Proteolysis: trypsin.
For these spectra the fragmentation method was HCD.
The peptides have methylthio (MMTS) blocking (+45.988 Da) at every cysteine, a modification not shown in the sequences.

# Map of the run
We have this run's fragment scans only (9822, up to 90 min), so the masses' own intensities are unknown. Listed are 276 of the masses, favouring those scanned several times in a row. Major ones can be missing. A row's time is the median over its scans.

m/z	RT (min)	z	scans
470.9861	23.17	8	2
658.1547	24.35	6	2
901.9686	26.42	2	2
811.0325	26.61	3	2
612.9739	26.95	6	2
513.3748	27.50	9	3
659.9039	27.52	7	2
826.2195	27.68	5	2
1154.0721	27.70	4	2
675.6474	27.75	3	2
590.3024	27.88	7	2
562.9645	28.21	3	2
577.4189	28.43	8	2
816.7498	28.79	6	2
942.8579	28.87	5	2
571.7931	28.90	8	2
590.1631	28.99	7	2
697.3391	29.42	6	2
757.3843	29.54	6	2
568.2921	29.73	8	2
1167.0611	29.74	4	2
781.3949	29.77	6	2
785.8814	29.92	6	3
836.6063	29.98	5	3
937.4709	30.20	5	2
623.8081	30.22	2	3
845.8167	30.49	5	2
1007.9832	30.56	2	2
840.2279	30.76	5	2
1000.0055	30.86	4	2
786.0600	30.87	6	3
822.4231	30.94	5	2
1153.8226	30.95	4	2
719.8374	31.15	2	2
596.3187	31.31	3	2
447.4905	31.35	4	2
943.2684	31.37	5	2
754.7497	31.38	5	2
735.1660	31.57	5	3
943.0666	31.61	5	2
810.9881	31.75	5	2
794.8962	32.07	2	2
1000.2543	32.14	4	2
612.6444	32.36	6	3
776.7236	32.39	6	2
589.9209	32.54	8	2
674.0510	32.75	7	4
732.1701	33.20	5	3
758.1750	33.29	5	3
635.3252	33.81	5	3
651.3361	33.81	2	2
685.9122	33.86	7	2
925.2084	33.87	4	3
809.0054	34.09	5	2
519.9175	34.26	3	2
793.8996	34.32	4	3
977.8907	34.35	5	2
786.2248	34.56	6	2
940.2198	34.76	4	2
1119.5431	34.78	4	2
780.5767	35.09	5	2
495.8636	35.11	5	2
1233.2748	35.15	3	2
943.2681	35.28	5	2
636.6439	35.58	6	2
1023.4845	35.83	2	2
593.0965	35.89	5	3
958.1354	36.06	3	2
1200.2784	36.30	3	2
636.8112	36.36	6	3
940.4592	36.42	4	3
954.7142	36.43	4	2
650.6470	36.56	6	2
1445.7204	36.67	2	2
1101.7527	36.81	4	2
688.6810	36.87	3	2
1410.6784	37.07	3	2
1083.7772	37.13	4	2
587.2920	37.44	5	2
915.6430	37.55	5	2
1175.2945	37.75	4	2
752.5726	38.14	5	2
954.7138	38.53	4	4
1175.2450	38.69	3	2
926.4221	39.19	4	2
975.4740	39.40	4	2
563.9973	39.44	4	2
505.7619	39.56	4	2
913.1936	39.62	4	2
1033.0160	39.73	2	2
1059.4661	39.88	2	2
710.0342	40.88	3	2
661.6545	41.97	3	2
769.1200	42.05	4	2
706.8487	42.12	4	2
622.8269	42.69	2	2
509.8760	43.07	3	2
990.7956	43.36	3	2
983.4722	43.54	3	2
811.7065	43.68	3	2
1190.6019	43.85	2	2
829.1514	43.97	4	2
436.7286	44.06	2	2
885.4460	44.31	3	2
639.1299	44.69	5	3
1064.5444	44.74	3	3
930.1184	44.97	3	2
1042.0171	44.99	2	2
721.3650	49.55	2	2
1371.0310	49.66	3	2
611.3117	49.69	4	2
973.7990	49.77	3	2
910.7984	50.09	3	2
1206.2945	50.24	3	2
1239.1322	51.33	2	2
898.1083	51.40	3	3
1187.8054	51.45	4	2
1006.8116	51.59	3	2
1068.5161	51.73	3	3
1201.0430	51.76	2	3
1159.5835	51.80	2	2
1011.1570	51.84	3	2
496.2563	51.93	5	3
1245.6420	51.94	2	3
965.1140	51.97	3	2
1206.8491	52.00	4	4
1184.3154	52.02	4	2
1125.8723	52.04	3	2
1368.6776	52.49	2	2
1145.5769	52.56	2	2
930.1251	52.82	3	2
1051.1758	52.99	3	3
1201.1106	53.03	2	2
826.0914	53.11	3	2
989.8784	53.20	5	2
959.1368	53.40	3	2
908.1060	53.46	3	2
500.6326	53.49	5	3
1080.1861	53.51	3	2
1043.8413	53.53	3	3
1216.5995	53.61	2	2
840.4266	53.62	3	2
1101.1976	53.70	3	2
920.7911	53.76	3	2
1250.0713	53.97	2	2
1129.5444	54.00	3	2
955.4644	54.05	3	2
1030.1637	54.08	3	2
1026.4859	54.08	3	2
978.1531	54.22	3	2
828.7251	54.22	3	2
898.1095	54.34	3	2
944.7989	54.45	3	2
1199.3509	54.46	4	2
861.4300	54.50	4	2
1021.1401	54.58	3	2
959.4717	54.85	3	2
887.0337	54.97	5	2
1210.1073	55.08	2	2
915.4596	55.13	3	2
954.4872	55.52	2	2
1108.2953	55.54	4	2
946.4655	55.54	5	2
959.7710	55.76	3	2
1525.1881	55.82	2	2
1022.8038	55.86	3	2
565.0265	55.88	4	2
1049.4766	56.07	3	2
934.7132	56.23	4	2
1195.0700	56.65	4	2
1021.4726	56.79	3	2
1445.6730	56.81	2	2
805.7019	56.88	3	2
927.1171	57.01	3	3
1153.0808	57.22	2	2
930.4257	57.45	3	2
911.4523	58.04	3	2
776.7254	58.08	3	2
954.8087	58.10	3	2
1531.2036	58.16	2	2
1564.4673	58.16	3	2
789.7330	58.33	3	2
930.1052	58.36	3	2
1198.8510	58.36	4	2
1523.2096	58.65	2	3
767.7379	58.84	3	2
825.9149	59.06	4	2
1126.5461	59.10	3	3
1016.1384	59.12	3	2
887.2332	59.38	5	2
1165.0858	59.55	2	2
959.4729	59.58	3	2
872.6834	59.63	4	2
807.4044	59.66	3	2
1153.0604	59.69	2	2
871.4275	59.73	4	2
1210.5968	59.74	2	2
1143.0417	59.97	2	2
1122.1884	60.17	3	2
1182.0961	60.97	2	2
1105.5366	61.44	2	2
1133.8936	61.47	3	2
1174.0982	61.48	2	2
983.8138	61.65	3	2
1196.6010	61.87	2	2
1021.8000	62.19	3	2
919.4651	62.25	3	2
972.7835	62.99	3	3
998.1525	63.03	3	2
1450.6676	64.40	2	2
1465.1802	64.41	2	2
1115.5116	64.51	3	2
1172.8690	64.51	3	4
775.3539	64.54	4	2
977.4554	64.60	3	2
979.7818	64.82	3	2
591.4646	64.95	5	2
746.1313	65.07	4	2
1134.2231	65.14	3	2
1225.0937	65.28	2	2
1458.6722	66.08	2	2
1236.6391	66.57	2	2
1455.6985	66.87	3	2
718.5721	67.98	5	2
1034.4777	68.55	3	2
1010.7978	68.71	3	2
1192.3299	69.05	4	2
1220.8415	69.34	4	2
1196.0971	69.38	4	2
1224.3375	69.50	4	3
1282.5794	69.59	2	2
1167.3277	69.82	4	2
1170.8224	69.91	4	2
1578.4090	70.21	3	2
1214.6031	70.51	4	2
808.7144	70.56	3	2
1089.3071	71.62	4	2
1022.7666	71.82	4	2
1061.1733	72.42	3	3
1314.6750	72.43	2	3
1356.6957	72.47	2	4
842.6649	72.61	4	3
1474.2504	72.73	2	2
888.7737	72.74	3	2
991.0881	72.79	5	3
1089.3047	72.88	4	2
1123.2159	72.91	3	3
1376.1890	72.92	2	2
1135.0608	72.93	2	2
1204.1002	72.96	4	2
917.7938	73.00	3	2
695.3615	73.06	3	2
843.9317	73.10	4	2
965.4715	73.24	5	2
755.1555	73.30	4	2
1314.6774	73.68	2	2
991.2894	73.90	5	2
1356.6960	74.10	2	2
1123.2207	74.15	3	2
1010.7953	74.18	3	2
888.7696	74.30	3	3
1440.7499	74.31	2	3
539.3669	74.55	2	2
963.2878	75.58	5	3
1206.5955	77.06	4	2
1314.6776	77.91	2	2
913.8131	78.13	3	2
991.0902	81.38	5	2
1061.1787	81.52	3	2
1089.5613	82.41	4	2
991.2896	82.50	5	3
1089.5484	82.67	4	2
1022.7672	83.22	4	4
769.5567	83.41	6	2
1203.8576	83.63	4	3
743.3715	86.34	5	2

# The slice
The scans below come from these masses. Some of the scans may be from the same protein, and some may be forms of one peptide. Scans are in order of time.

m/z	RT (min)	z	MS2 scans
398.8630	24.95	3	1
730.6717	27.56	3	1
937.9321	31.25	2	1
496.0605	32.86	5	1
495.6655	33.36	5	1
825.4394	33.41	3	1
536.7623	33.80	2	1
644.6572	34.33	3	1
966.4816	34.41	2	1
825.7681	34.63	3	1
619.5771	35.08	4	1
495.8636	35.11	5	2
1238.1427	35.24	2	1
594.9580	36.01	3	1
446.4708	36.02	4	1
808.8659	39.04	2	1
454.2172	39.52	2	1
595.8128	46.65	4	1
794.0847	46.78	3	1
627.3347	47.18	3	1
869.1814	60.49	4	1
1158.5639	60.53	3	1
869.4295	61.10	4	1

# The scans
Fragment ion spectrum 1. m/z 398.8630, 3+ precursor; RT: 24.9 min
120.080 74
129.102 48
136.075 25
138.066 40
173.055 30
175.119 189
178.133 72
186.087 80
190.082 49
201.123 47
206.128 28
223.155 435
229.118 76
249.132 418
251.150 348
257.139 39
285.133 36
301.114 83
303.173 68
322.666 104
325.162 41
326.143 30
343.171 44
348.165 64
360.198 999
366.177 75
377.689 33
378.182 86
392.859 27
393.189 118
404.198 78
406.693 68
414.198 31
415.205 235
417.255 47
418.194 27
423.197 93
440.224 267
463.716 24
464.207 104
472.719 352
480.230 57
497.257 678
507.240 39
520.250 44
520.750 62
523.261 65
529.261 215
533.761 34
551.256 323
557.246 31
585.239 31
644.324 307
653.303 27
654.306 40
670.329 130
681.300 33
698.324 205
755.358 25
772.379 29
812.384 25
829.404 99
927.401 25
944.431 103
Rank 1: HLDGQFHGQR [0.99]
Fragment matches: y1 = 175.119; y2 = 303.173; y3 = 360.198; y4 = 497.257; y4^2 = 249.132; y5 = 644.324; y5^2 = 322.666; y6 = 772.379; y7 = 829.404; y7^2 = 415.205; y8 = 944.431; y8^2 = 472.719; y9^2 = 529.261; b2 = 251.150; b3 = 366.177; b4 = 423.197; b5 = 551.256; b6 = 698.324; b7^2 = 418.194; y3-17 = 343.171; y4-17 = 480.230; y6-17 = 755.358; y6-17^2 = 378.182; y7-17 = 812.384; y7-17^2 = 406.693; y8-17 = 927.401; y8-18^2 = 463.716; y8-17^2 = 464.207; y9-18^2 = 520.250; y9-17^2 = 520.750; b3-18 = 348.165; b6-17 = 681.300; a2 = 223.155; a5 = 523.261; a6 = 670.329; prec-18^3 = 392.859; prec-17^3 = 393.189; internal-DG = 173.055; internal-GQ = 186.087; internal-LD-28 = 201.123; internal-LD = 229.118; internal-FH-28 = 257.139; internal-FH = 285.133; internal-DGQ = 301.114; internal-LDGQ = 414.198; imm(F) = 120.080

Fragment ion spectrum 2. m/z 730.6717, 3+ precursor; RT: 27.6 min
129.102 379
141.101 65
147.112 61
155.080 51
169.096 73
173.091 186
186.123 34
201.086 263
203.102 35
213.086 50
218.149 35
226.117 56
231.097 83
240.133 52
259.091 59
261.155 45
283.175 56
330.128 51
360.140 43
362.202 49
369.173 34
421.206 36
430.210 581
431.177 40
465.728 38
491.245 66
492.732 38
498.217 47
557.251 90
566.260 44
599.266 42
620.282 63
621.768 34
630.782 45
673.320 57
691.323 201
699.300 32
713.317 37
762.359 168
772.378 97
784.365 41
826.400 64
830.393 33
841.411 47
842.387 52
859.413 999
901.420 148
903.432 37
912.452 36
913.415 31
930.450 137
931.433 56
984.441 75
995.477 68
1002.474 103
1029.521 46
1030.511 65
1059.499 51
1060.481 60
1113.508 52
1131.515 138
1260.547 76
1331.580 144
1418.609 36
Rank 1: AEETNKVETEEAPAAEETNK [0.99]
Fragment matches: y1 = 147.112; y2 = 261.155; y3 = 362.202; y4 = 491.245; y5 = 620.282; y6 = 691.323; y7 = 762.359; y8 = 859.413; y8^2 = 430.210; y9 = 930.450; y9^2 = 465.728; y10 = 1059.499; y13 = 1418.609; b2 = 201.086; b3 = 330.128; b4 = 431.177; b6 = 673.320; b7 = 772.378; b8 = 901.420; b9 = 1002.474; b10 = 1131.515; b10^2 = 566.260; b11 = 1260.547; b11^2 = 630.782; b12 = 1331.580; y1-18 = 129.102; y8-18 = 841.411; y8-17 = 842.387; y8-18^2 = 421.206; y9-17 = 913.415; b9-18^2 = 492.732; b10-18 = 1113.508; b10-18^2 = 557.251; b11-18^2 = 621.768; a2 = 173.091; internal-AP-28 = 141.101; internal-AP = 169.096; internal-ET-28 = 203.102; internal-ET-18 = 213.086; internal-ET = 231.097; internal-APA = 240.133; internal-EE = 259.091; internal-EET = 360.140; internal-EAPA = 369.173; internal-PAAEE = 498.217; internal-PAAEET = 599.266

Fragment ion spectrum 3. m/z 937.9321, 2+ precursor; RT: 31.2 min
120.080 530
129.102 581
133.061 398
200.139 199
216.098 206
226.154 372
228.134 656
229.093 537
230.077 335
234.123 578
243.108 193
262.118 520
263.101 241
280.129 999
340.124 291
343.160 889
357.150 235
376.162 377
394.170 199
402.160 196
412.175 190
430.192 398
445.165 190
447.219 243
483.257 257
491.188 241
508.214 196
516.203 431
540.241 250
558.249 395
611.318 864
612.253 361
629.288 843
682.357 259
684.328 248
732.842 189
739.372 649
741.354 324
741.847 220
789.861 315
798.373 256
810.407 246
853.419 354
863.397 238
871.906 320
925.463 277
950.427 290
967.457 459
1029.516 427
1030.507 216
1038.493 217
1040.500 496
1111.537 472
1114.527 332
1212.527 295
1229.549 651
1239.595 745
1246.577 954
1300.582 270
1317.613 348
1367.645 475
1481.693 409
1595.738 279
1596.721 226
Rank 1: LNDSQAPKADAQQNNFN [0.99]
Fragment matches: y1 = 133.061; y2 = 280.129; y3 = 394.170; y4 = 508.214; y11 = 1246.577; y12 = 1317.613; b2 = 228.134; b3 = 343.160; b4 = 430.192; b5 = 558.249; b6 = 629.288; b9 = 925.463; b10 = 1040.500; b11 = 1111.537; b12 = 1239.595; b13 = 1367.645; b13^2 = 684.328; b14 = 1481.693; b14^2 = 741.354; b15 = 1595.738; b15^2 = 798.373; b16^2 = 871.906; y2-18 = 262.118; y2-17 = 263.101; y3-18 = 376.162; y4-17 = 491.188; y11-17 = 1229.549; y12-17 = 1300.582; b5-18 = 540.241; b14-17^2 = 732.842; b15-17^2 = 789.861; b16-17^2 = 863.397; a2 = 200.139; internal-SQ = 216.098; internal-PK = 226.154; internal-NN = 229.093; internal-ND = 230.077; internal-QN = 243.108; internal-QNN = 357.150; internal-DSQA = 402.160; internal-NDSQ = 445.165; internal-PKADA = 483.257; internal-PKADAQ = 611.318; imm(F) = 120.080

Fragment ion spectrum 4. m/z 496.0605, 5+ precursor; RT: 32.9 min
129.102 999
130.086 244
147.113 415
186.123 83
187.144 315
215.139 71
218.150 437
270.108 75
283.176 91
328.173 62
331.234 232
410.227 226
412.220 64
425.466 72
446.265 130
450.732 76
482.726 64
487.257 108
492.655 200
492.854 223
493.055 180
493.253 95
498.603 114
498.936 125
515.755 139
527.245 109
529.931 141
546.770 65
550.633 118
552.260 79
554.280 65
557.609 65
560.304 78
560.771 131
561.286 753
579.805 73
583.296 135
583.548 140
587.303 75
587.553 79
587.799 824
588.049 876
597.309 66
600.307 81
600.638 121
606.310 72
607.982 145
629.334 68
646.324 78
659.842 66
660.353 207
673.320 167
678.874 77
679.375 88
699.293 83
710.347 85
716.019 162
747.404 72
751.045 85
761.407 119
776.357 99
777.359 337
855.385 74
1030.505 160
Rank 1: KPGKEDGN(deam)GVHVVKPGDTVN(deam)DIAK [0.90]
Fragment matches: y1 = 147.113; y2 = 218.150; y3 = 331.234; y4 = 446.265; y5 = 561.286; y6 = 660.353; y7 = 761.407; y10 = 1030.505; y10^2 = 515.755; y11^2 = 579.805; y12^2 = 629.334; y13^2 = 678.874; y14^2 = 747.404; y14^3 = 498.603; y16^3 = 550.633; y18^3 = 607.982; y19^3 = 646.324; y22^3 = 751.045; b3 = 283.176; b6^2 = 328.173; b11^2 = 560.771; b13^2 = 659.842; b18^3 = 606.310; b21^3 = 716.019; y1-18 = 129.102; y1-17 = 130.086; b11-17^2 = 552.260; prec-17^5 = 492.655; internal-GK = 186.123; internal-PGD = 270.108; internal-PGKE = 412.220; internal-PGKED = 527.245; prec-17^5+i = 492.854; prec-17^5+2i = 493.055; prec-17^5+3i = 493.253; y14^3+i = 498.936; y13^2+i = 679.375

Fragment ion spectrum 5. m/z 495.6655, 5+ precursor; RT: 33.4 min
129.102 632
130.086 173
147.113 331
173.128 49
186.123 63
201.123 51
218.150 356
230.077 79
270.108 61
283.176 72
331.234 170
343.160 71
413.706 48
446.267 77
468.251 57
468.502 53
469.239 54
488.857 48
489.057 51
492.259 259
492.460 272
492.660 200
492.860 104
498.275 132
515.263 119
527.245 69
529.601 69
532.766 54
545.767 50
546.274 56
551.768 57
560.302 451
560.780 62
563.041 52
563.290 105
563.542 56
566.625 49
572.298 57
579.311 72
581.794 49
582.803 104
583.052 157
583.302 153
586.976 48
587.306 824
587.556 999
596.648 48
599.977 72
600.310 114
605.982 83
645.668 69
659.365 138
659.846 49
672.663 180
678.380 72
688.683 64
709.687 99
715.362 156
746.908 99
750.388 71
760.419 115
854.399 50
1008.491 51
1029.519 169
Against scan 4, the neutral mass is about 1.97 Da lighter. The peaks in common include that scan's b3, y1, y2 and y3. Moved by the same mass, divided by the ion's charge: that scan's b21^3 to 715.362, y19^3 to 645.668, y22^3 to 750.388.
Rank 1: KPGKEDGNGVHVVKPGDTVNDIAK [0.99]
Fragment matches: y1 = 147.113; y2 = 218.150; y3 = 331.234; y5 = 560.302; y6 = 659.365; y7 = 760.419; y10 = 1029.519; y10^2 = 515.263; y11^2 = 579.311; y13^2 = 678.380; y14^2 = 746.908; y14^3 = 498.275; y19^3 = 645.668; y20^3 = 688.683; y22^3 = 750.388; b3 = 283.176; b8^2 = 413.706; b17^3 = 572.298; b18^3 = 605.982; b21^3 = 715.362; y1-18 = 129.102; y1-17 = 130.086; y2-17 = 201.123; b11-17^2 = 551.768; prec-17^5 = 492.259; internal-PGD = 270.108; internal-NDI = 343.160; internal-PGKED = 527.245; prec-17^5+i = 492.460; prec-17^5+2i = 492.660; prec-17^5+3i = 492.860

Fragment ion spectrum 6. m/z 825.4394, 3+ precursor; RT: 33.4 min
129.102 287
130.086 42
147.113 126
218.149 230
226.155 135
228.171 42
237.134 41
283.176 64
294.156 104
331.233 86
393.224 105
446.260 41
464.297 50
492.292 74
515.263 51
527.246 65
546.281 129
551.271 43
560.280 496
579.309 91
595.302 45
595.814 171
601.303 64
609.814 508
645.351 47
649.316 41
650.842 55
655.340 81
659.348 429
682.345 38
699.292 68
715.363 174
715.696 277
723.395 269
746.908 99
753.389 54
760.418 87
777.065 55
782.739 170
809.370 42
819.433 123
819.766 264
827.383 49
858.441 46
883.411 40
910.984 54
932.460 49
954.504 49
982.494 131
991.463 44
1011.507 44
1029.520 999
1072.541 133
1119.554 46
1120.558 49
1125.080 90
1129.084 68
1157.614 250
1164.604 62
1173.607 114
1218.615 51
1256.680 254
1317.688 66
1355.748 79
Same neutral mass as scan 5, in a different charge state and at about the same time. Shared peaks include that scan's y1, y2, y3, y7, y10, y10^2, y11^2 and y14^2.
Rank 1: KPGKEDGNGVHVVKPGDTVNDIAK [0.99]
Fragment matches: y1 = 147.113; y2 = 218.149; y3 = 331.233; y4 = 446.260; y7 = 760.418; y9 = 932.460; y10 = 1029.520; y10^2 = 515.263; y11 = 1157.614; y11^2 = 579.309; y12 = 1256.680; y13 = 1355.748; y14^2 = 746.908; y22^2 = 1125.080; y23^2 = 1173.607; y23^3 = 782.739; b2 = 226.155; b3 = 283.176; b6 = 655.340; b10 = 982.494; b11 = 1119.554; b11^2 = 560.280; b12 = 1218.615; b12^2 = 609.814; b13 = 1317.688; b13^2 = 659.348; b14^2 = 723.395; b21^2 = 1072.541; b22^2 = 1129.084; b23^2 = 1164.604; y1-18 = 129.102; y1-17 = 130.086; y10-18 = 1011.507; b8-17 = 809.370; b11-18^2 = 551.271; b12-17^2 = 601.303; b22-17^2 = 1120.558; a10 = 954.504; prec-18^3 = 819.433; prec-17^3 = 819.766; internal-VK = 228.171; internal-VH = 237.134; internal-GVH = 294.156; internal-GVHV = 393.224; internal-HVVK = 464.297; internal-PGKED = 527.246

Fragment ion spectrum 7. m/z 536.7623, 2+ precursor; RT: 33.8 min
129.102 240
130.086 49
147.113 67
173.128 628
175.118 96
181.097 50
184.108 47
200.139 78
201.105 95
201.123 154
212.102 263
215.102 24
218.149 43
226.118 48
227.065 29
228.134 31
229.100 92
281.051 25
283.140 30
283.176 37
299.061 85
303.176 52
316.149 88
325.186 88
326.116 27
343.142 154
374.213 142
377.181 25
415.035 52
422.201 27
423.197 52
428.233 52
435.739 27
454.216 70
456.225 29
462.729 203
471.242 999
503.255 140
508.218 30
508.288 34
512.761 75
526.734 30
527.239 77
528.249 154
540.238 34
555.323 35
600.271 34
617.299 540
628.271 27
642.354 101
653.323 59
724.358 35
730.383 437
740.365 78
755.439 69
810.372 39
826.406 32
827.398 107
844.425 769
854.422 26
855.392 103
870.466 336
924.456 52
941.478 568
Rank 1: MPNLNEAQR [0.99]
Fragment matches: y1 = 175.118; y2 = 303.176; y3 = 374.213; y4 = 503.255; y5 = 617.299; y6 = 730.383; y7 = 844.425; y8 = 941.478; y8^2 = 471.242; b2 = 229.100; b3 = 343.142; b4 = 456.225; y5-17 = 600.271; y7-18 = 826.406; y7-17 = 827.398; y8-17 = 924.456; y8-17^2 = 462.729; b3-17 = 326.116; a2 = 201.105; a4 = 428.233; prec-17^2 = 528.249; internal-PN-28 = 184.108; internal-NL-28 = 200.139; internal-PN = 212.102; internal-NL = 228.134; internal-PNL = 325.186

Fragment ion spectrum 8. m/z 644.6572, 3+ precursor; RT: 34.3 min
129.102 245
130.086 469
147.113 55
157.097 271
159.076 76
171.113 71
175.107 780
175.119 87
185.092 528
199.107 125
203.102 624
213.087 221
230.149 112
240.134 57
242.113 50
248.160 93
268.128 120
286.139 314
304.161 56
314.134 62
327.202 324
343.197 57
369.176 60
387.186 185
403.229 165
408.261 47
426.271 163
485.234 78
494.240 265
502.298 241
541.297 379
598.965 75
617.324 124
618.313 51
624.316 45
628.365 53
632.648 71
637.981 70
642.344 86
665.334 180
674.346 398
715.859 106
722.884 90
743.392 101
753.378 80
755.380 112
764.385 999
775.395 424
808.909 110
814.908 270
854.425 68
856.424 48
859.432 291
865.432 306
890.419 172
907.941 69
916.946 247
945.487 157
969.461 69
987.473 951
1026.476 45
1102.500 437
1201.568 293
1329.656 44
Rank 1: TTTTPTKVDPDTGDVVER [0.99]
Fragment matches: y1 = 175.119; y2 = 304.161; y3 = 403.229; y4 = 502.298; y5 = 617.324; y6 = 674.346; y7 = 775.395; y8 = 890.419; y9 = 987.473; y9^2 = 494.240; y10 = 1102.500; y11 = 1201.568; y12 = 1329.656; y12^2 = 665.334; y13^2 = 715.859; y14^2 = 764.385; y16^2 = 865.432; b2 = 203.102; b9 = 945.487; b16^2 = 814.908; y9-18 = 969.461; y9-18^2 = 485.234; y14-18^2 = 755.380; y16-18^2 = 856.424; b2-18 = 185.092; b3-18 = 286.139; b4-18 = 387.186; a2 = 175.107; internal-TG = 159.076; internal-TP-28 = 171.113; internal-TP = 199.107; internal-DP = 213.087; internal-TK = 230.149; internal-PDT = 314.134; internal-PTK = 327.202; internal-KVD = 343.197; internal-PTKV = 426.271; internal-PTKVD = 541.297

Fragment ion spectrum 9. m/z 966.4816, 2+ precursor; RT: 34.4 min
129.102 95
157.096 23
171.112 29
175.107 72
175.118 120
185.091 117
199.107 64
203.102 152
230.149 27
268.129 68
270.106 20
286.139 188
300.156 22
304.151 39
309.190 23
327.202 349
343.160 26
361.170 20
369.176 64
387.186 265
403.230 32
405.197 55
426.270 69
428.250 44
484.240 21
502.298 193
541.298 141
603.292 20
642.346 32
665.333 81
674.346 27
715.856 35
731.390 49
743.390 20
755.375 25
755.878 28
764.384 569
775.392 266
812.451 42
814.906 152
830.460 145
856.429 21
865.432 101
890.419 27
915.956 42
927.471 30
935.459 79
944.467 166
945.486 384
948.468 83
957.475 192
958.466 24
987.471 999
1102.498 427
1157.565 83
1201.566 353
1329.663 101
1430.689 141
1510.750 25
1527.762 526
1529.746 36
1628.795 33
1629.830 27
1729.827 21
The same neutral mass as scan 8, in a different charge state and at about the same time. Shared peaks include scan 8's y9, y10, y11, y12, y12^2, y13^2, y14^2 and y16^2.
Rank 1: TTTTPTKVDPDTGDVVER [0.99]
Fragment matches: y1 = 175.118; y3 = 403.230; y4 = 502.298; y6 = 674.346; y7 = 775.392; y8 = 890.419; y9 = 987.471; y10 = 1102.498; y11 = 1201.566; y12 = 1329.663; y12^2 = 665.333; y13^2 = 715.856; y14 = 1527.762; y14^2 = 764.384; y16^2 = 865.432; y17^2 = 915.956; b2 = 203.102; b3 = 304.151; b4 = 405.197; b6 = 603.292; b7 = 731.390; b8 = 830.460; b9 = 945.486; b11 = 1157.565; b16 = 1628.795; b16^2 = 814.906; y14-18^2 = 755.375; y14-17^2 = 755.878; y16-18^2 = 856.429; b2-18 = 185.091; b3-18 = 286.139; b4-18 = 387.186; b5-18 = 484.240; b8-18 = 812.451; b9-18 = 927.471; a2 = 175.107; prec-18^2 = 957.475; internal-TP-28 = 171.112; internal-TP = 199.107; internal-TK = 230.149; internal-TTP = 300.156; internal-PTK-18 = 309.190; internal-PTK = 327.202; internal-PTKV = 426.270; internal-TPTK = 428.250; internal-PTKVD = 541.298

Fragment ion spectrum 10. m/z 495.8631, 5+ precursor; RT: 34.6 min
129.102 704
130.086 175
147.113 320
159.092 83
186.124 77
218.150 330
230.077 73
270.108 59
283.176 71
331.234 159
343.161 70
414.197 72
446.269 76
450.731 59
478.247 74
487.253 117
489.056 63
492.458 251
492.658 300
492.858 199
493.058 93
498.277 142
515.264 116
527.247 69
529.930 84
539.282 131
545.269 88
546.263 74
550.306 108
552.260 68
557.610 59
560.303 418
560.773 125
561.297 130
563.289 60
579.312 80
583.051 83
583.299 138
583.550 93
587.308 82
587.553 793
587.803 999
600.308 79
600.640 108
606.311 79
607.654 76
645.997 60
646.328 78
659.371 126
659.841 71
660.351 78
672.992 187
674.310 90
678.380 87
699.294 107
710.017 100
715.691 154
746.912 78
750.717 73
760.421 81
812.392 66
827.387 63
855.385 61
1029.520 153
Compared with scan 4, this peptide measures about 0.99 Da lighter. Recurring here: that scan's b3, b11^2, b13^2, b18^3, y1, y2 and y3. Moved by the same mass, divided by the ion's charge: scan 4's b21^3 to 715.691, y5 to 560.303, y6 to 659.371, y7 to 760.421, y10 to 1029.520.
Rank 1: KPGKEDGN(deam)GVHVVKPGDTVNDIAK [0.95]
Fragment matches: y1 = 147.113; y2 = 218.150; y3 = 331.234; y5 = 560.303; y6 = 659.371; y7 = 760.421; y10 = 1029.520; y10^2 = 515.264; y11^2 = 579.312; y13^2 = 678.380; y14^2 = 746.912; y14^3 = 498.277; y16^3 = 550.306; y18^3 = 607.654; y19^3 = 645.997; y22^3 = 750.717; b3 = 283.176; b8 = 827.387; b8^2 = 414.197; b11^2 = 560.773; b13^2 = 659.841; b18^3 = 606.311; b21^3 = 715.691; y1-18 = 129.102; y1-17 = 130.086; b11-17^2 = 552.260; prec-17^5 = 492.458; internal-GN(deam)G = 230.077; internal-PGD = 270.108; internal-NDI = 343.161; internal-PGKED = 527.247; prec-17^5+i = 492.658; prec-17^5+2i = 492.858; prec-17^5+3i = 493.058; y19^3+i = 646.328

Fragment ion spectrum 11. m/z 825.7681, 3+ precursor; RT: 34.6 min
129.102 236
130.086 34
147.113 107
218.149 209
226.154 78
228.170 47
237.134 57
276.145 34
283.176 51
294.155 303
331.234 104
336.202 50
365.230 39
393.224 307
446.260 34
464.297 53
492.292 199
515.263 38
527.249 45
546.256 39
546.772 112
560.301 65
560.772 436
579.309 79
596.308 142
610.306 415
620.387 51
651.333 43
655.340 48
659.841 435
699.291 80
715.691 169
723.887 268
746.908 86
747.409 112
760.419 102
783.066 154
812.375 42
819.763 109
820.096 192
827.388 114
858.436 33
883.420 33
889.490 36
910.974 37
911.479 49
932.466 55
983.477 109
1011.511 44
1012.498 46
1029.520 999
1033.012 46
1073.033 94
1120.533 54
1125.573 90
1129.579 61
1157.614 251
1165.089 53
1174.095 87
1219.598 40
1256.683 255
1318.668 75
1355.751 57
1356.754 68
Same neutral mass as scan 10, in a different charge state and at about the same time. Recurring here: that scan's y2, y3, y5, y7, y10, y10^2, y11^2 and y14^2.
Rank 1: KPGKEDGN(deam)GVHVVKPGDTVNDIAK [0.95]
Fragment matches: y1 = 147.113; y2 = 218.149; y3 = 331.234; y4 = 446.260; y5 = 560.301; y7 = 760.419; y9 = 932.466; y10 = 1029.520; y10^2 = 515.263; y11 = 1157.614; y11^2 = 579.309; y12 = 1256.683; y13 = 1355.751; y14^2 = 746.908; y18^2 = 910.974; y20^2 = 1033.012; y22^2 = 1125.573; y23^2 = 1174.095; y23^3 = 783.066; b2 = 226.154; b3 = 283.176; b6 = 655.340; b8 = 827.388; b10 = 983.477; b11 = 1120.533; b11^2 = 560.772; b12 = 1219.598; b12^2 = 610.306; b13 = 1318.668; b13^2 = 659.841; b14^2 = 723.887; b17^2 = 858.436; b21^2 = 1073.033; b22^2 = 1129.579; b23^2 = 1165.089; y1-18 = 129.102; y1-17 = 130.086; y10-18 = 1011.511; y10-17 = 1012.498; b13-17^2 = 651.333; prec-18^3 = 819.763; prec-17^3 = 820.096; internal-VK = 228.170; internal-VH = 237.134; internal-GVH = 294.155; internal-VHV = 336.202; internal-GVHV = 393.224; internal-HVVK = 464.297; internal-PGKED = 527.249; y14^2+i = 747.409; y18^2+i = 911.479; y13+i = 1356.754

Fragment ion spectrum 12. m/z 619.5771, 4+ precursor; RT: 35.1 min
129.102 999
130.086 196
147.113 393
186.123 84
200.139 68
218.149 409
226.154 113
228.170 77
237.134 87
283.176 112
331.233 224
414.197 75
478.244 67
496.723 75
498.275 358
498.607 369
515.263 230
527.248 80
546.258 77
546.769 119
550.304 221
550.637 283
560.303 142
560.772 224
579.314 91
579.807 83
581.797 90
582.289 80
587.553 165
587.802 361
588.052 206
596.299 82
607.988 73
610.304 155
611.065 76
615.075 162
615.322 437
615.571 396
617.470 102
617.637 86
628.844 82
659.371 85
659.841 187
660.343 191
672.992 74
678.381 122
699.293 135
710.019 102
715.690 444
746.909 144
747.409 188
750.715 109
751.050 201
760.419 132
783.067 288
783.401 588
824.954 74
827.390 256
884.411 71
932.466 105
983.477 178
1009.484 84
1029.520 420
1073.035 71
Same neutral mass as scan 10, in a different charge state and at about the same time. Shared peaks include scan 10's y10, y10^2, y11^2, y13^2, y14^2, y14^3, y16^3 and y22^3.
Rank 1: KPGKEDGN(deam)GVHVVKPGDTVNDIAK [0.90]
Fragment matches: y1 = 147.113; y2 = 218.149; y3 = 331.233; y5 = 560.303; y6 = 659.371; y7 = 760.419; y9 = 932.466; y10 = 1029.520; y10^2 = 515.263; y11^2 = 579.314; y12^2 = 628.844; y13^2 = 678.381; y14^2 = 746.909; y14^3 = 498.275; y16^2 = 824.954; y16^3 = 550.304; y22^3 = 750.715; y23^3 = 783.067; y23^4 = 587.553; b2 = 226.154; b3 = 283.176; b8 = 827.390; b8^2 = 414.197; b9 = 884.411; b10 = 983.477; b11^2 = 560.772; b12^2 = 610.304; b13^2 = 659.841; b21^2 = 1073.035; b21^3 = 715.690; y1-18 = 129.102; y1-17 = 130.086; y2-18 = 200.139; prec-18^4 = 615.075; prec-17^4 = 615.322; internal-GK = 186.123; internal-VK = 228.170; internal-VH = 237.134; internal-PGKED = 527.248; y14^3+i = 498.607; y16^3+i = 550.637; y23^4+i = 587.802; y23^4+2i = 588.052; prec-17^4+i = 615.571; b13^2+i = 660.343; y14^2+i = 747.409; y22^3+i = 751.050; y23^3+i = 783.401

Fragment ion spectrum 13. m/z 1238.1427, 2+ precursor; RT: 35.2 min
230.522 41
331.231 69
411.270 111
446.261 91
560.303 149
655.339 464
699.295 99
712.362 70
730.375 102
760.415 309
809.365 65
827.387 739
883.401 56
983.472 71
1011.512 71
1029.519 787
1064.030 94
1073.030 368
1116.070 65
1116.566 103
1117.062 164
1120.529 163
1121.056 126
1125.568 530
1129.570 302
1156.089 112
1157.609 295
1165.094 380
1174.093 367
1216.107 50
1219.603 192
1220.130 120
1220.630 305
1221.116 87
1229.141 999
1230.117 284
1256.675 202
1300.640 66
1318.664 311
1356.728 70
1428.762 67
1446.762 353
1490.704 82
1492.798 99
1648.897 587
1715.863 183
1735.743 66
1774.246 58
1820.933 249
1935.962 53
The same neutral mass as scan 10, in a different charge state. Recurring here: that scan's b8, y3, y5, y7 and y10.
Rank 1: KPGKEDGN(deam)GVHVVKPGDTVNDIAK [0.99]
Fragment matches: y3 = 331.231; y4 = 446.261; y5 = 560.303; y7 = 760.415; y10 = 1029.519; y11 = 1157.609; y12 = 1256.675; y14 = 1492.798; y16 = 1648.897; y18 = 1820.933; y19 = 1935.962; y22^2 = 1125.568; y23^2 = 1174.093; b4 = 411.270; b6 = 655.339; b7 = 712.362; b8 = 827.387; b10 = 983.472; b11 = 1120.529; b12 = 1219.603; b13 = 1318.664; b14 = 1446.762; b17 = 1715.863; b21^2 = 1073.030; b22^2 = 1129.570; b23^2 = 1165.094; y10-18 = 1011.512; y22-18^2 = 1116.566; y22-17^2 = 1117.062; b8-18 = 809.365; b14-18 = 1428.762; b21-18^2 = 1064.030; b22-17^2 = 1121.056; b23-18^2 = 1156.089; prec-18^2 = 1229.141

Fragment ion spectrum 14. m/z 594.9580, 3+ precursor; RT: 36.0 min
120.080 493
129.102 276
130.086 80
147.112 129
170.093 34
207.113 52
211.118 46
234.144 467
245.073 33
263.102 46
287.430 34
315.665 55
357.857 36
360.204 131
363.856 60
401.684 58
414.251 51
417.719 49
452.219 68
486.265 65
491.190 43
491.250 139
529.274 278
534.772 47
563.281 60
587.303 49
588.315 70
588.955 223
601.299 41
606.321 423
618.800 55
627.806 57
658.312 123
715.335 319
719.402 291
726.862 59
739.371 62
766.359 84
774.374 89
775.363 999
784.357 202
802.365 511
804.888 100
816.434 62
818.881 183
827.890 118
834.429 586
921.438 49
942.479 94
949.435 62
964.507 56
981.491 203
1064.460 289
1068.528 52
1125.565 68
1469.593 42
Rank 1: ARSVDEGSFDITRDSK [0.99]
Fragment matches: y1 = 147.112; y2 = 234.144; y5 = 606.321; y6 = 719.402; y6^2 = 360.204; y7 = 834.429; y7^2 = 417.719; y8 = 981.491; y8^2 = 491.250; y9 = 1068.528; y9^2 = 534.772; y10 = 1125.565; y10^2 = 563.281; y11^2 = 627.806; b4 = 414.251; b5 = 529.274; b6 = 658.312; b7 = 715.335; b8 = 802.365; b8^2 = 401.684; b9 = 949.435; b10 = 1064.460; b14^2 = 775.363; b15^2 = 818.881; y1-18 = 129.102; y1-17 = 130.086; y5-18 = 588.315; y11-18^2 = 618.800; b2-17 = 211.118; b8-18 = 784.357; b14-18^2 = 766.359; a8 = 774.374; a9 = 921.438; prec-18^3 = 588.955; internal-FD = 263.102; internal-DITR = 486.265; imm(F) = 120.080

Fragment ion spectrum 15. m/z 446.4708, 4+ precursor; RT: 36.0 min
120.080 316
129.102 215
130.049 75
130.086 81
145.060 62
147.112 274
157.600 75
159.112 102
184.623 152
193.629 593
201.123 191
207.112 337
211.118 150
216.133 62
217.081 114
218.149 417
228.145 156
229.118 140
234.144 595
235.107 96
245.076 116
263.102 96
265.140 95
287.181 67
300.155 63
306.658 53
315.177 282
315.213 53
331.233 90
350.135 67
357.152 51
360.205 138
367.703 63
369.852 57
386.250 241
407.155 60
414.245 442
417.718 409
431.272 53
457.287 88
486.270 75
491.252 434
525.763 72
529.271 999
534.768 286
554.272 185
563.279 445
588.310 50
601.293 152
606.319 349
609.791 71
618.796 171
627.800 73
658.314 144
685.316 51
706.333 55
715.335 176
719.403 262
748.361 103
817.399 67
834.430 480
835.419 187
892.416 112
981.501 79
The same neutral mass as scan 14, in a different charge state and at about the same time. Shared peaks include that scan's y6^2, y7, y7^2, y8, y8^2, y9^2, y10^2 and y11^2.
Rank 1: ARSVDEGSFDITRDSK [0.99]
Fragment matches: y1 = 147.112; y2 = 234.144; y5 = 606.319; y6 = 719.403; y6^2 = 360.205; y7 = 834.430; y7^2 = 417.718; y8 = 981.501; y8^2 = 491.252; y9^2 = 534.768; y10^2 = 563.279; y11^2 = 627.800; y12^2 = 685.316; b2 = 228.145; b3 = 315.177; b4 = 414.245; b5 = 529.271; b5^2 = 265.140; b6 = 658.314; b7 = 715.335; y1-18 = 129.102; y1-17 = 130.086; y2-18 = 216.133; y5-18 = 588.310; y7-17 = 817.399; y9-18^2 = 525.763; y10-18^2 = 554.272; y11-18^2 = 618.796; b2-17 = 211.118; a3 = 287.181; a4 = 386.250; internal-GS = 145.060; internal-DI-28 = 201.123; internal-SF-28 = 207.112; internal-DE-28 = 217.081; internal-DI = 229.118; internal-SF = 235.107; internal-DE = 245.076; internal-FD = 263.102; internal-SFD = 350.135; internal-GSFD = 407.155; imm(F) = 120.080

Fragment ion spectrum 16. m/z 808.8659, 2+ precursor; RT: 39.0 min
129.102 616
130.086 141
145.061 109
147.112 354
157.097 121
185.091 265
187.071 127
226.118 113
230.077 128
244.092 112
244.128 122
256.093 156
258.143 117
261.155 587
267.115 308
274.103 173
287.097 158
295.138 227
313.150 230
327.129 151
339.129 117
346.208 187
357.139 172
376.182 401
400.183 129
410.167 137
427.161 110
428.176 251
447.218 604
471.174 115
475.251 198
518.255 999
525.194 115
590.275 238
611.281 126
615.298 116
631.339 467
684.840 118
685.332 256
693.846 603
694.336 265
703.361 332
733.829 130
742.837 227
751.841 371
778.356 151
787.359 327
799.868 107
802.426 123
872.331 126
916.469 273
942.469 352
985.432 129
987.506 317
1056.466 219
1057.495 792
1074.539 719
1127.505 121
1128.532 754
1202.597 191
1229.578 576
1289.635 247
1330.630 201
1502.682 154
Rank 1: DDPSQSNN(deam)LLGEAQK [0.45]; else DDPSQSN(deam)NLLGEAQK [0.40]
Positional isomers that this scan does not fully resolve.
Fragment matches for the first candidate: y1 = 147.112; y3 = 346.208; y4 = 475.251; y9 = 987.506; y10 = 1074.539; y11 = 1202.597; y12 = 1289.635; y13^2 = 693.846; y1-18 = 129.102; y1-17 = 130.086; y2-17 = 258.143; y13-18^2 = 684.840; y13-17^2 = 685.332; b5-18 = 525.194; prec-18^2 = 799.868; internal-PSQ-18 = 295.138; internal-PSQ = 313.150; internal-PSQS = 400.183; internal-DPSQ = 428.176

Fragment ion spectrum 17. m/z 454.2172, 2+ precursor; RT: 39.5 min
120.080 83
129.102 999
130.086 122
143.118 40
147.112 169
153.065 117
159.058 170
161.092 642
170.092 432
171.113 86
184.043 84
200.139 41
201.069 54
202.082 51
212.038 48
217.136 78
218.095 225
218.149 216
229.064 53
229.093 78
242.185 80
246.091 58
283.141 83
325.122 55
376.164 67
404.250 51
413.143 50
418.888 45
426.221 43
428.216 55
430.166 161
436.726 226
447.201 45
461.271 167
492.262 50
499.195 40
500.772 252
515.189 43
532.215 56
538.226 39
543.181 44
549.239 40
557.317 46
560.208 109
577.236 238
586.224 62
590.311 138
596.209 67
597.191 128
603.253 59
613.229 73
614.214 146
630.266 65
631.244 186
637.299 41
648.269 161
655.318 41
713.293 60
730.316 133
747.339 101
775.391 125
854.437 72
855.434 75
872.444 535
Rank 1: SNNNFAVAA [0.98]
Fragment matches: y2 = 161.092; b2 = 202.082; b4 = 430.166; b5 = 577.236; b6 = 648.269; b7 = 747.339; b4-17 = 413.143; b5-17 = 560.208; b6-18 = 630.266; b6-17 = 631.244; b7-17 = 730.316; a5 = 549.239; imm(F) = 120.080

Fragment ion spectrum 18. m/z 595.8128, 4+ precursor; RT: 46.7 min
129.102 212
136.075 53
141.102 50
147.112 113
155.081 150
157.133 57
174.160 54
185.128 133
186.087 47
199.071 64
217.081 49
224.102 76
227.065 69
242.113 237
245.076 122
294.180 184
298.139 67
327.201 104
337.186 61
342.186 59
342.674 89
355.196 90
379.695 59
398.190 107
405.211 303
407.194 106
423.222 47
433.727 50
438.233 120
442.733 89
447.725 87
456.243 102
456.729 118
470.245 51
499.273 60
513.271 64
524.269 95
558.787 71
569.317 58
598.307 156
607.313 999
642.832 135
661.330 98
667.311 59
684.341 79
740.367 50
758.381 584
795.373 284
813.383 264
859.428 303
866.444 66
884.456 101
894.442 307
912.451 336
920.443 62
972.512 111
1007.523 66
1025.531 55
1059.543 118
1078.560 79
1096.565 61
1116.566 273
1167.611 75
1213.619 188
Rank 1: EDVQRGQVLAAPGSITPHTEFK [0.99]
Fragment matches: y1 = 147.112; y2 = 294.180; y3 = 423.222; y4 = 524.269; y5 = 661.330; y6 = 758.381; y6^2 = 379.695; y7 = 859.428; y8 = 972.512; y9 = 1059.543; y10 = 1116.566; y10^2 = 558.787; y11 = 1213.619; y11^2 = 607.313; y11^3 = 405.211; y12^2 = 642.832; b2 = 245.076; b7 = 813.383; b7^2 = 407.194; b8 = 912.451; b8^2 = 456.729; b9 = 1025.531; b9^2 = 513.271; b10 = 1096.565; b11 = 1167.611; y1-18 = 129.102; y6-18 = 740.367; y11-18^2 = 598.307; b2-18 = 227.065; b6-18 = 667.311; b7-18 = 795.373; b7-18^2 = 398.190; b8-18 = 894.442; b8-18^2 = 447.725; b9-18 = 1007.523; b10-18 = 1078.560; a2 = 217.081; a8 = 884.456; internal-PG = 155.081; internal-LA-28 = 157.133; internal-LA = 185.128; internal-GQ = 186.087; internal-PGS-18 = 224.102; internal-PGS = 242.113; internal-QRG = 342.186; internal-PGSI = 355.196; internal-PGSIT = 456.243; internal-QRGQ = 470.245

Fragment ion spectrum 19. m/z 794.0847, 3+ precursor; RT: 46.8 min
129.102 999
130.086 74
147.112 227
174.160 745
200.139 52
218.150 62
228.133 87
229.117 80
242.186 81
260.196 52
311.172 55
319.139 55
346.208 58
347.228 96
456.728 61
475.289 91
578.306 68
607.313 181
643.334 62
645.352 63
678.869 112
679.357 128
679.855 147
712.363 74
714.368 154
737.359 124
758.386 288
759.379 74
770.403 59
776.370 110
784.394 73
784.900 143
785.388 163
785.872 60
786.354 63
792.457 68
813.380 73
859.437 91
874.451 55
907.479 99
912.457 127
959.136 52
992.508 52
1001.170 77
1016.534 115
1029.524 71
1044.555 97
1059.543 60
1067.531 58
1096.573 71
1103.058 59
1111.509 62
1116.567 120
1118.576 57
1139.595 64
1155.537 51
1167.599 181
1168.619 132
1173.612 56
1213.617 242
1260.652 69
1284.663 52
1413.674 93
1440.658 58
The same neutral mass as scan 18, in a different charge state and at about the same time. Shared peaks include scan 18's b11, y1, y6, y7, y9, y10, y11 and y11^2.
Rank 1: EDVQRGQVLAAPGSITPHTEFK [0.90]
Fragment matches: y1 = 147.112; y6 = 758.386; y7 = 859.437; y9 = 1059.543; y10 = 1116.567; y11 = 1213.617; y11^2 = 607.313; y12 = 1284.663; b7 = 813.380; b8 = 912.457; b8^2 = 456.728; b10 = 1096.573; b11 = 1167.599; y1-18 = 129.102; y1-17 = 130.086; a7 = 785.388

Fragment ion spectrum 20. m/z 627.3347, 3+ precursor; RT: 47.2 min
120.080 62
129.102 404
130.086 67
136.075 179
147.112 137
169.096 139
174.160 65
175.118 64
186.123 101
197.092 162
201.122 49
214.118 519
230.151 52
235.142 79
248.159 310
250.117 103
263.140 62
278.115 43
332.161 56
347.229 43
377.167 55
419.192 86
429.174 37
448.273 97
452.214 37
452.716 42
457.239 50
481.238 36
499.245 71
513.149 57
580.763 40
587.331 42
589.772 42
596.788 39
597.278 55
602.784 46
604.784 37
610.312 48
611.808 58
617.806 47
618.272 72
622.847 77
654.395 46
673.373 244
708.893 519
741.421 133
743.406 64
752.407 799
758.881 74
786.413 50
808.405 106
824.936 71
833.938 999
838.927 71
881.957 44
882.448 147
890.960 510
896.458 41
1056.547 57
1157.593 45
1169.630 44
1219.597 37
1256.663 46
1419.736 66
Rank 1: VNYSATALRAAAQDTVTK [0.99]
Fragment matches: y1 = 147.112; y2 = 248.159; y3 = 347.229; y4 = 448.273; y11^2 = 587.331; y12^2 = 622.847; y13^2 = 673.373; y14^2 = 708.893; y15^2 = 752.407; y16^2 = 833.938; y17^2 = 890.960; b2 = 214.118; y1-18 = 129.102; y1-17 = 130.086; y2-18 = 230.151; y15-18^2 = 743.406; y16-18^2 = 824.936; y17-18^2 = 881.957; y17-17^2 = 882.448; b2-17 = 197.092; b16-17^2 = 808.405; a2 = 186.123; internal-TV = 201.122; internal-NY-28 = 250.117; internal-NY = 278.115; imm(Y) = 136.075

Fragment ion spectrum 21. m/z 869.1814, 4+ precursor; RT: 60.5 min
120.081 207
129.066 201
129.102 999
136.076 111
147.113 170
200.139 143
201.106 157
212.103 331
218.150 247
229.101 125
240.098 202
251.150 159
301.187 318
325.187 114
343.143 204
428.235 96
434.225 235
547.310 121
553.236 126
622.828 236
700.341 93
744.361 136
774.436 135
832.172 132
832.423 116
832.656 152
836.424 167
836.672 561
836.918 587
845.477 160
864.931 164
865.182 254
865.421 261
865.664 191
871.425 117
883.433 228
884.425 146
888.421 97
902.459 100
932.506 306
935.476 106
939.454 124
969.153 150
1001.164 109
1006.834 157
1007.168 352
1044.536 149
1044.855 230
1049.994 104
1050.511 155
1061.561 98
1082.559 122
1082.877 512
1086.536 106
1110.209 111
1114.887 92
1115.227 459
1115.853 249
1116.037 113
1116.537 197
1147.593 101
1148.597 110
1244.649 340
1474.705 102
Rank 1: MPNLNEEQRNGFIQSLKDDPSQSANLLSEAK [0.90]
Fragment matches: y1 = 147.113; y2 = 218.150; y4 = 434.225; y5 = 547.310; y7 = 774.436; y8 = 845.477; y9 = 932.506; y11 = 1147.593; y12 = 1244.649; y12^2 = 622.828; y14 = 1474.705; y27^3 = 1006.834; y30^3 = 1114.887; y30^4 = 836.424; b2 = 229.101; b3 = 343.143; y1-18 = 129.102; y2-18 = 200.139; a2 = 201.106; prec-17^4 = 864.931; internal-PNL = 325.187; imm(F) = 120.081; y30^4+i = 836.672; y30^4+2i = 836.918; prec-17^4+i = 865.182; y27^3+i = 1007.168; y11+i = 1148.597

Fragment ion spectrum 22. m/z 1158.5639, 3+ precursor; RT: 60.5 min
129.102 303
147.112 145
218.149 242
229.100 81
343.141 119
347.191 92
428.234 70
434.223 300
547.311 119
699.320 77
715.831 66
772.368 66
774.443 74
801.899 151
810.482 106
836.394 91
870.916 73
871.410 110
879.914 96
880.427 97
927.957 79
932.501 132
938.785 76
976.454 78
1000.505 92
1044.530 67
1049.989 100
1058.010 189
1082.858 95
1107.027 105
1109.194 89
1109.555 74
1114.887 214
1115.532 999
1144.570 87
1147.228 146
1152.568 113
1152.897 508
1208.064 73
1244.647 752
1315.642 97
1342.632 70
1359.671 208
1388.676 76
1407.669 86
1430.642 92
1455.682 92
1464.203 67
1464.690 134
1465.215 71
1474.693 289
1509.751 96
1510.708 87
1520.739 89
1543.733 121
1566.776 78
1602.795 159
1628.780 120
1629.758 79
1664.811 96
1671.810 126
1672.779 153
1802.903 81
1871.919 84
The same neutral mass as scan 21, at another charge and at about the same time. Recurring here: that scan's y2, y4, y5, y7, y9, y12, y14 and y30^3.
Rank 1: MPNLNEEQRNGFIQSLKDDPSQSANLLSEAK [0.99]
Fragment matches: y1 = 147.112; y2 = 218.149; y3 = 347.191; y4 = 434.223; y5 = 547.311; y7 = 774.443; y9 = 932.501; y12 = 1244.647; y13 = 1359.671; y14 = 1474.693; y15 = 1602.795; y15^2 = 801.899; y17 = 1802.903; y27^2 = 1509.751; y28^3 = 1044.530; y30^3 = 1114.887; b2 = 229.100; b3 = 343.141; b6 = 699.320; b12 = 1430.642; b12^2 = 715.831; b13 = 1543.733; b13^2 = 772.368; b14 = 1671.810; b14^2 = 836.394; b15^2 = 879.914; b16 = 1871.919; b17^2 = 1000.505; b18^2 = 1058.010; b19^2 = 1115.532; b25^2 = 1407.669; b26^2 = 1464.203; b27^2 = 1520.739; b29^2 = 1628.780; y1-18 = 129.102; y13-17 = 1342.632; b15-18^2 = 870.916; b15-17^2 = 871.410; b16-17^2 = 927.957; b19-17^2 = 1107.027; b26-17^2 = 1455.682; prec-18^3 = 1152.568; prec-17^3 = 1152.897

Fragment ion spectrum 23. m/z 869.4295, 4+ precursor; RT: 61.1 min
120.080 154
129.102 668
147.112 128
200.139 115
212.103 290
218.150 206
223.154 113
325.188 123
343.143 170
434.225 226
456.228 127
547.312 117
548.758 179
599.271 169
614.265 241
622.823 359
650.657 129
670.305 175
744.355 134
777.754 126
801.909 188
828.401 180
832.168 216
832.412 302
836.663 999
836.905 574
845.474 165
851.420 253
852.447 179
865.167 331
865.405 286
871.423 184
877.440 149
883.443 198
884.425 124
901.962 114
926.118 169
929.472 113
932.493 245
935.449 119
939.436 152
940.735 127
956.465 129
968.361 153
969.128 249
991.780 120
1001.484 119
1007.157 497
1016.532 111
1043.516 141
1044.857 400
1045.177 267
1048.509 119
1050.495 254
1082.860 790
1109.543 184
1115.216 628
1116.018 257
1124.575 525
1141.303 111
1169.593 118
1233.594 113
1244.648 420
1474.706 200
Compared with scan 21, this peptide measures about 0.99 Da heavier. Recurring here: scan 21's y2, y4, y5, y8, y9, y12, y12^2 and y14. Shifted by that mass, divided by the ion's charge: scan 21's y27^3 to 1007.157, y30^3 to 1115.216, y30^4 to 836.663.
Rank 1: MPNLNEEQRN(deam)GFIQSLKDDPSQSANLLSEAK [0.80]; else MPNLN(deam)EEQRNGFIQSLKDDPSQSANLLSEAK [0.05]
Positional isomers that this scan does not fully resolve.
Fragment matches for the first candidate: y1 = 147.112; y2 = 218.150; y4 = 434.225; y5 = 547.312; y8 = 845.474; y9 = 932.493; y12 = 1244.648; y12^2 = 622.823; y14 = 1474.706; y15^2 = 801.909; y17^2 = 901.962; y21^2 = 1124.575; y25^3 = 926.118; y26^3 = 969.128; y27^3 = 1007.157; y28^3 = 1044.857; y29^3 = 1082.860; y30^3 = 1115.216; y30^4 = 836.663; b3 = 343.143; b4 = 456.228; b10^2 = 614.265; b14^2 = 836.905; b19^2 = 1116.018; b19^3 = 744.355; b28^3 = 1043.516; y1-18 = 129.102; y2-18 = 200.139; prec-17^4 = 865.167; internal-PN = 212.103; internal-PNL = 325.188; imm(F) = 120.080

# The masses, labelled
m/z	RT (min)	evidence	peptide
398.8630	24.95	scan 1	HLDGQFHGQR
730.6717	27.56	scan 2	AEETNKVETEEAPAAEETNK
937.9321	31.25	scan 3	LNDSQAPKADAQQNNFN
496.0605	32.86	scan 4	KPGKEDGN(deam)GVHVVKPGDTVN(deam)DIAK
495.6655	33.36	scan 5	KPGKEDGNGVHVVKPGDTVNDIAK
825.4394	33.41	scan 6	KPGKEDGNGVHVVKPGDTVNDIAK
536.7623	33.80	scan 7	MPNLNEAQR
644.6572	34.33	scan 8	TTTTPTKVDPDTGDVVER
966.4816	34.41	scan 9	TTTTPTKVDPDTGDVVER
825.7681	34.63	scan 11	KPGKEDGN(deam)GVHVVKPGDTVNDIAK
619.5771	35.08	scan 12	KPGKEDGN(deam)GVHVVKPGDTVNDIAK
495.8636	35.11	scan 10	KPGKEDGN(deam)GVHVVKPGDTVNDIAK
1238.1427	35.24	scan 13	KPGKEDGN(deam)GVHVVKPGDTVNDIAK
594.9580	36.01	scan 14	ARSVDEGSFDITRDSK
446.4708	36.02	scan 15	ARSVDEGSFDITRDSK
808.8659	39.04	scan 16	DDPSQSNN(deam)LLGEAQK (site uncertain)
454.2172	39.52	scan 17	SNNNFAVAA
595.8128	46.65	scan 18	EDVQRGQVLAAPGSITPHTEFK
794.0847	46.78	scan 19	EDVQRGQVLAAPGSITPHTEFK
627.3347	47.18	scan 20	VNYSATALRAAAQDTVTK
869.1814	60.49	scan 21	MPNLNEEQRNGFIQSLKDDPSQSANLLSEAK
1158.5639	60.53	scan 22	MPNLNEEQRNGFIQSLKDDPSQSANLLSEAK
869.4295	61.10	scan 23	MPNLNEEQRN(deam)GFIQSLKDDPSQSANLLSEAK (site uncertain)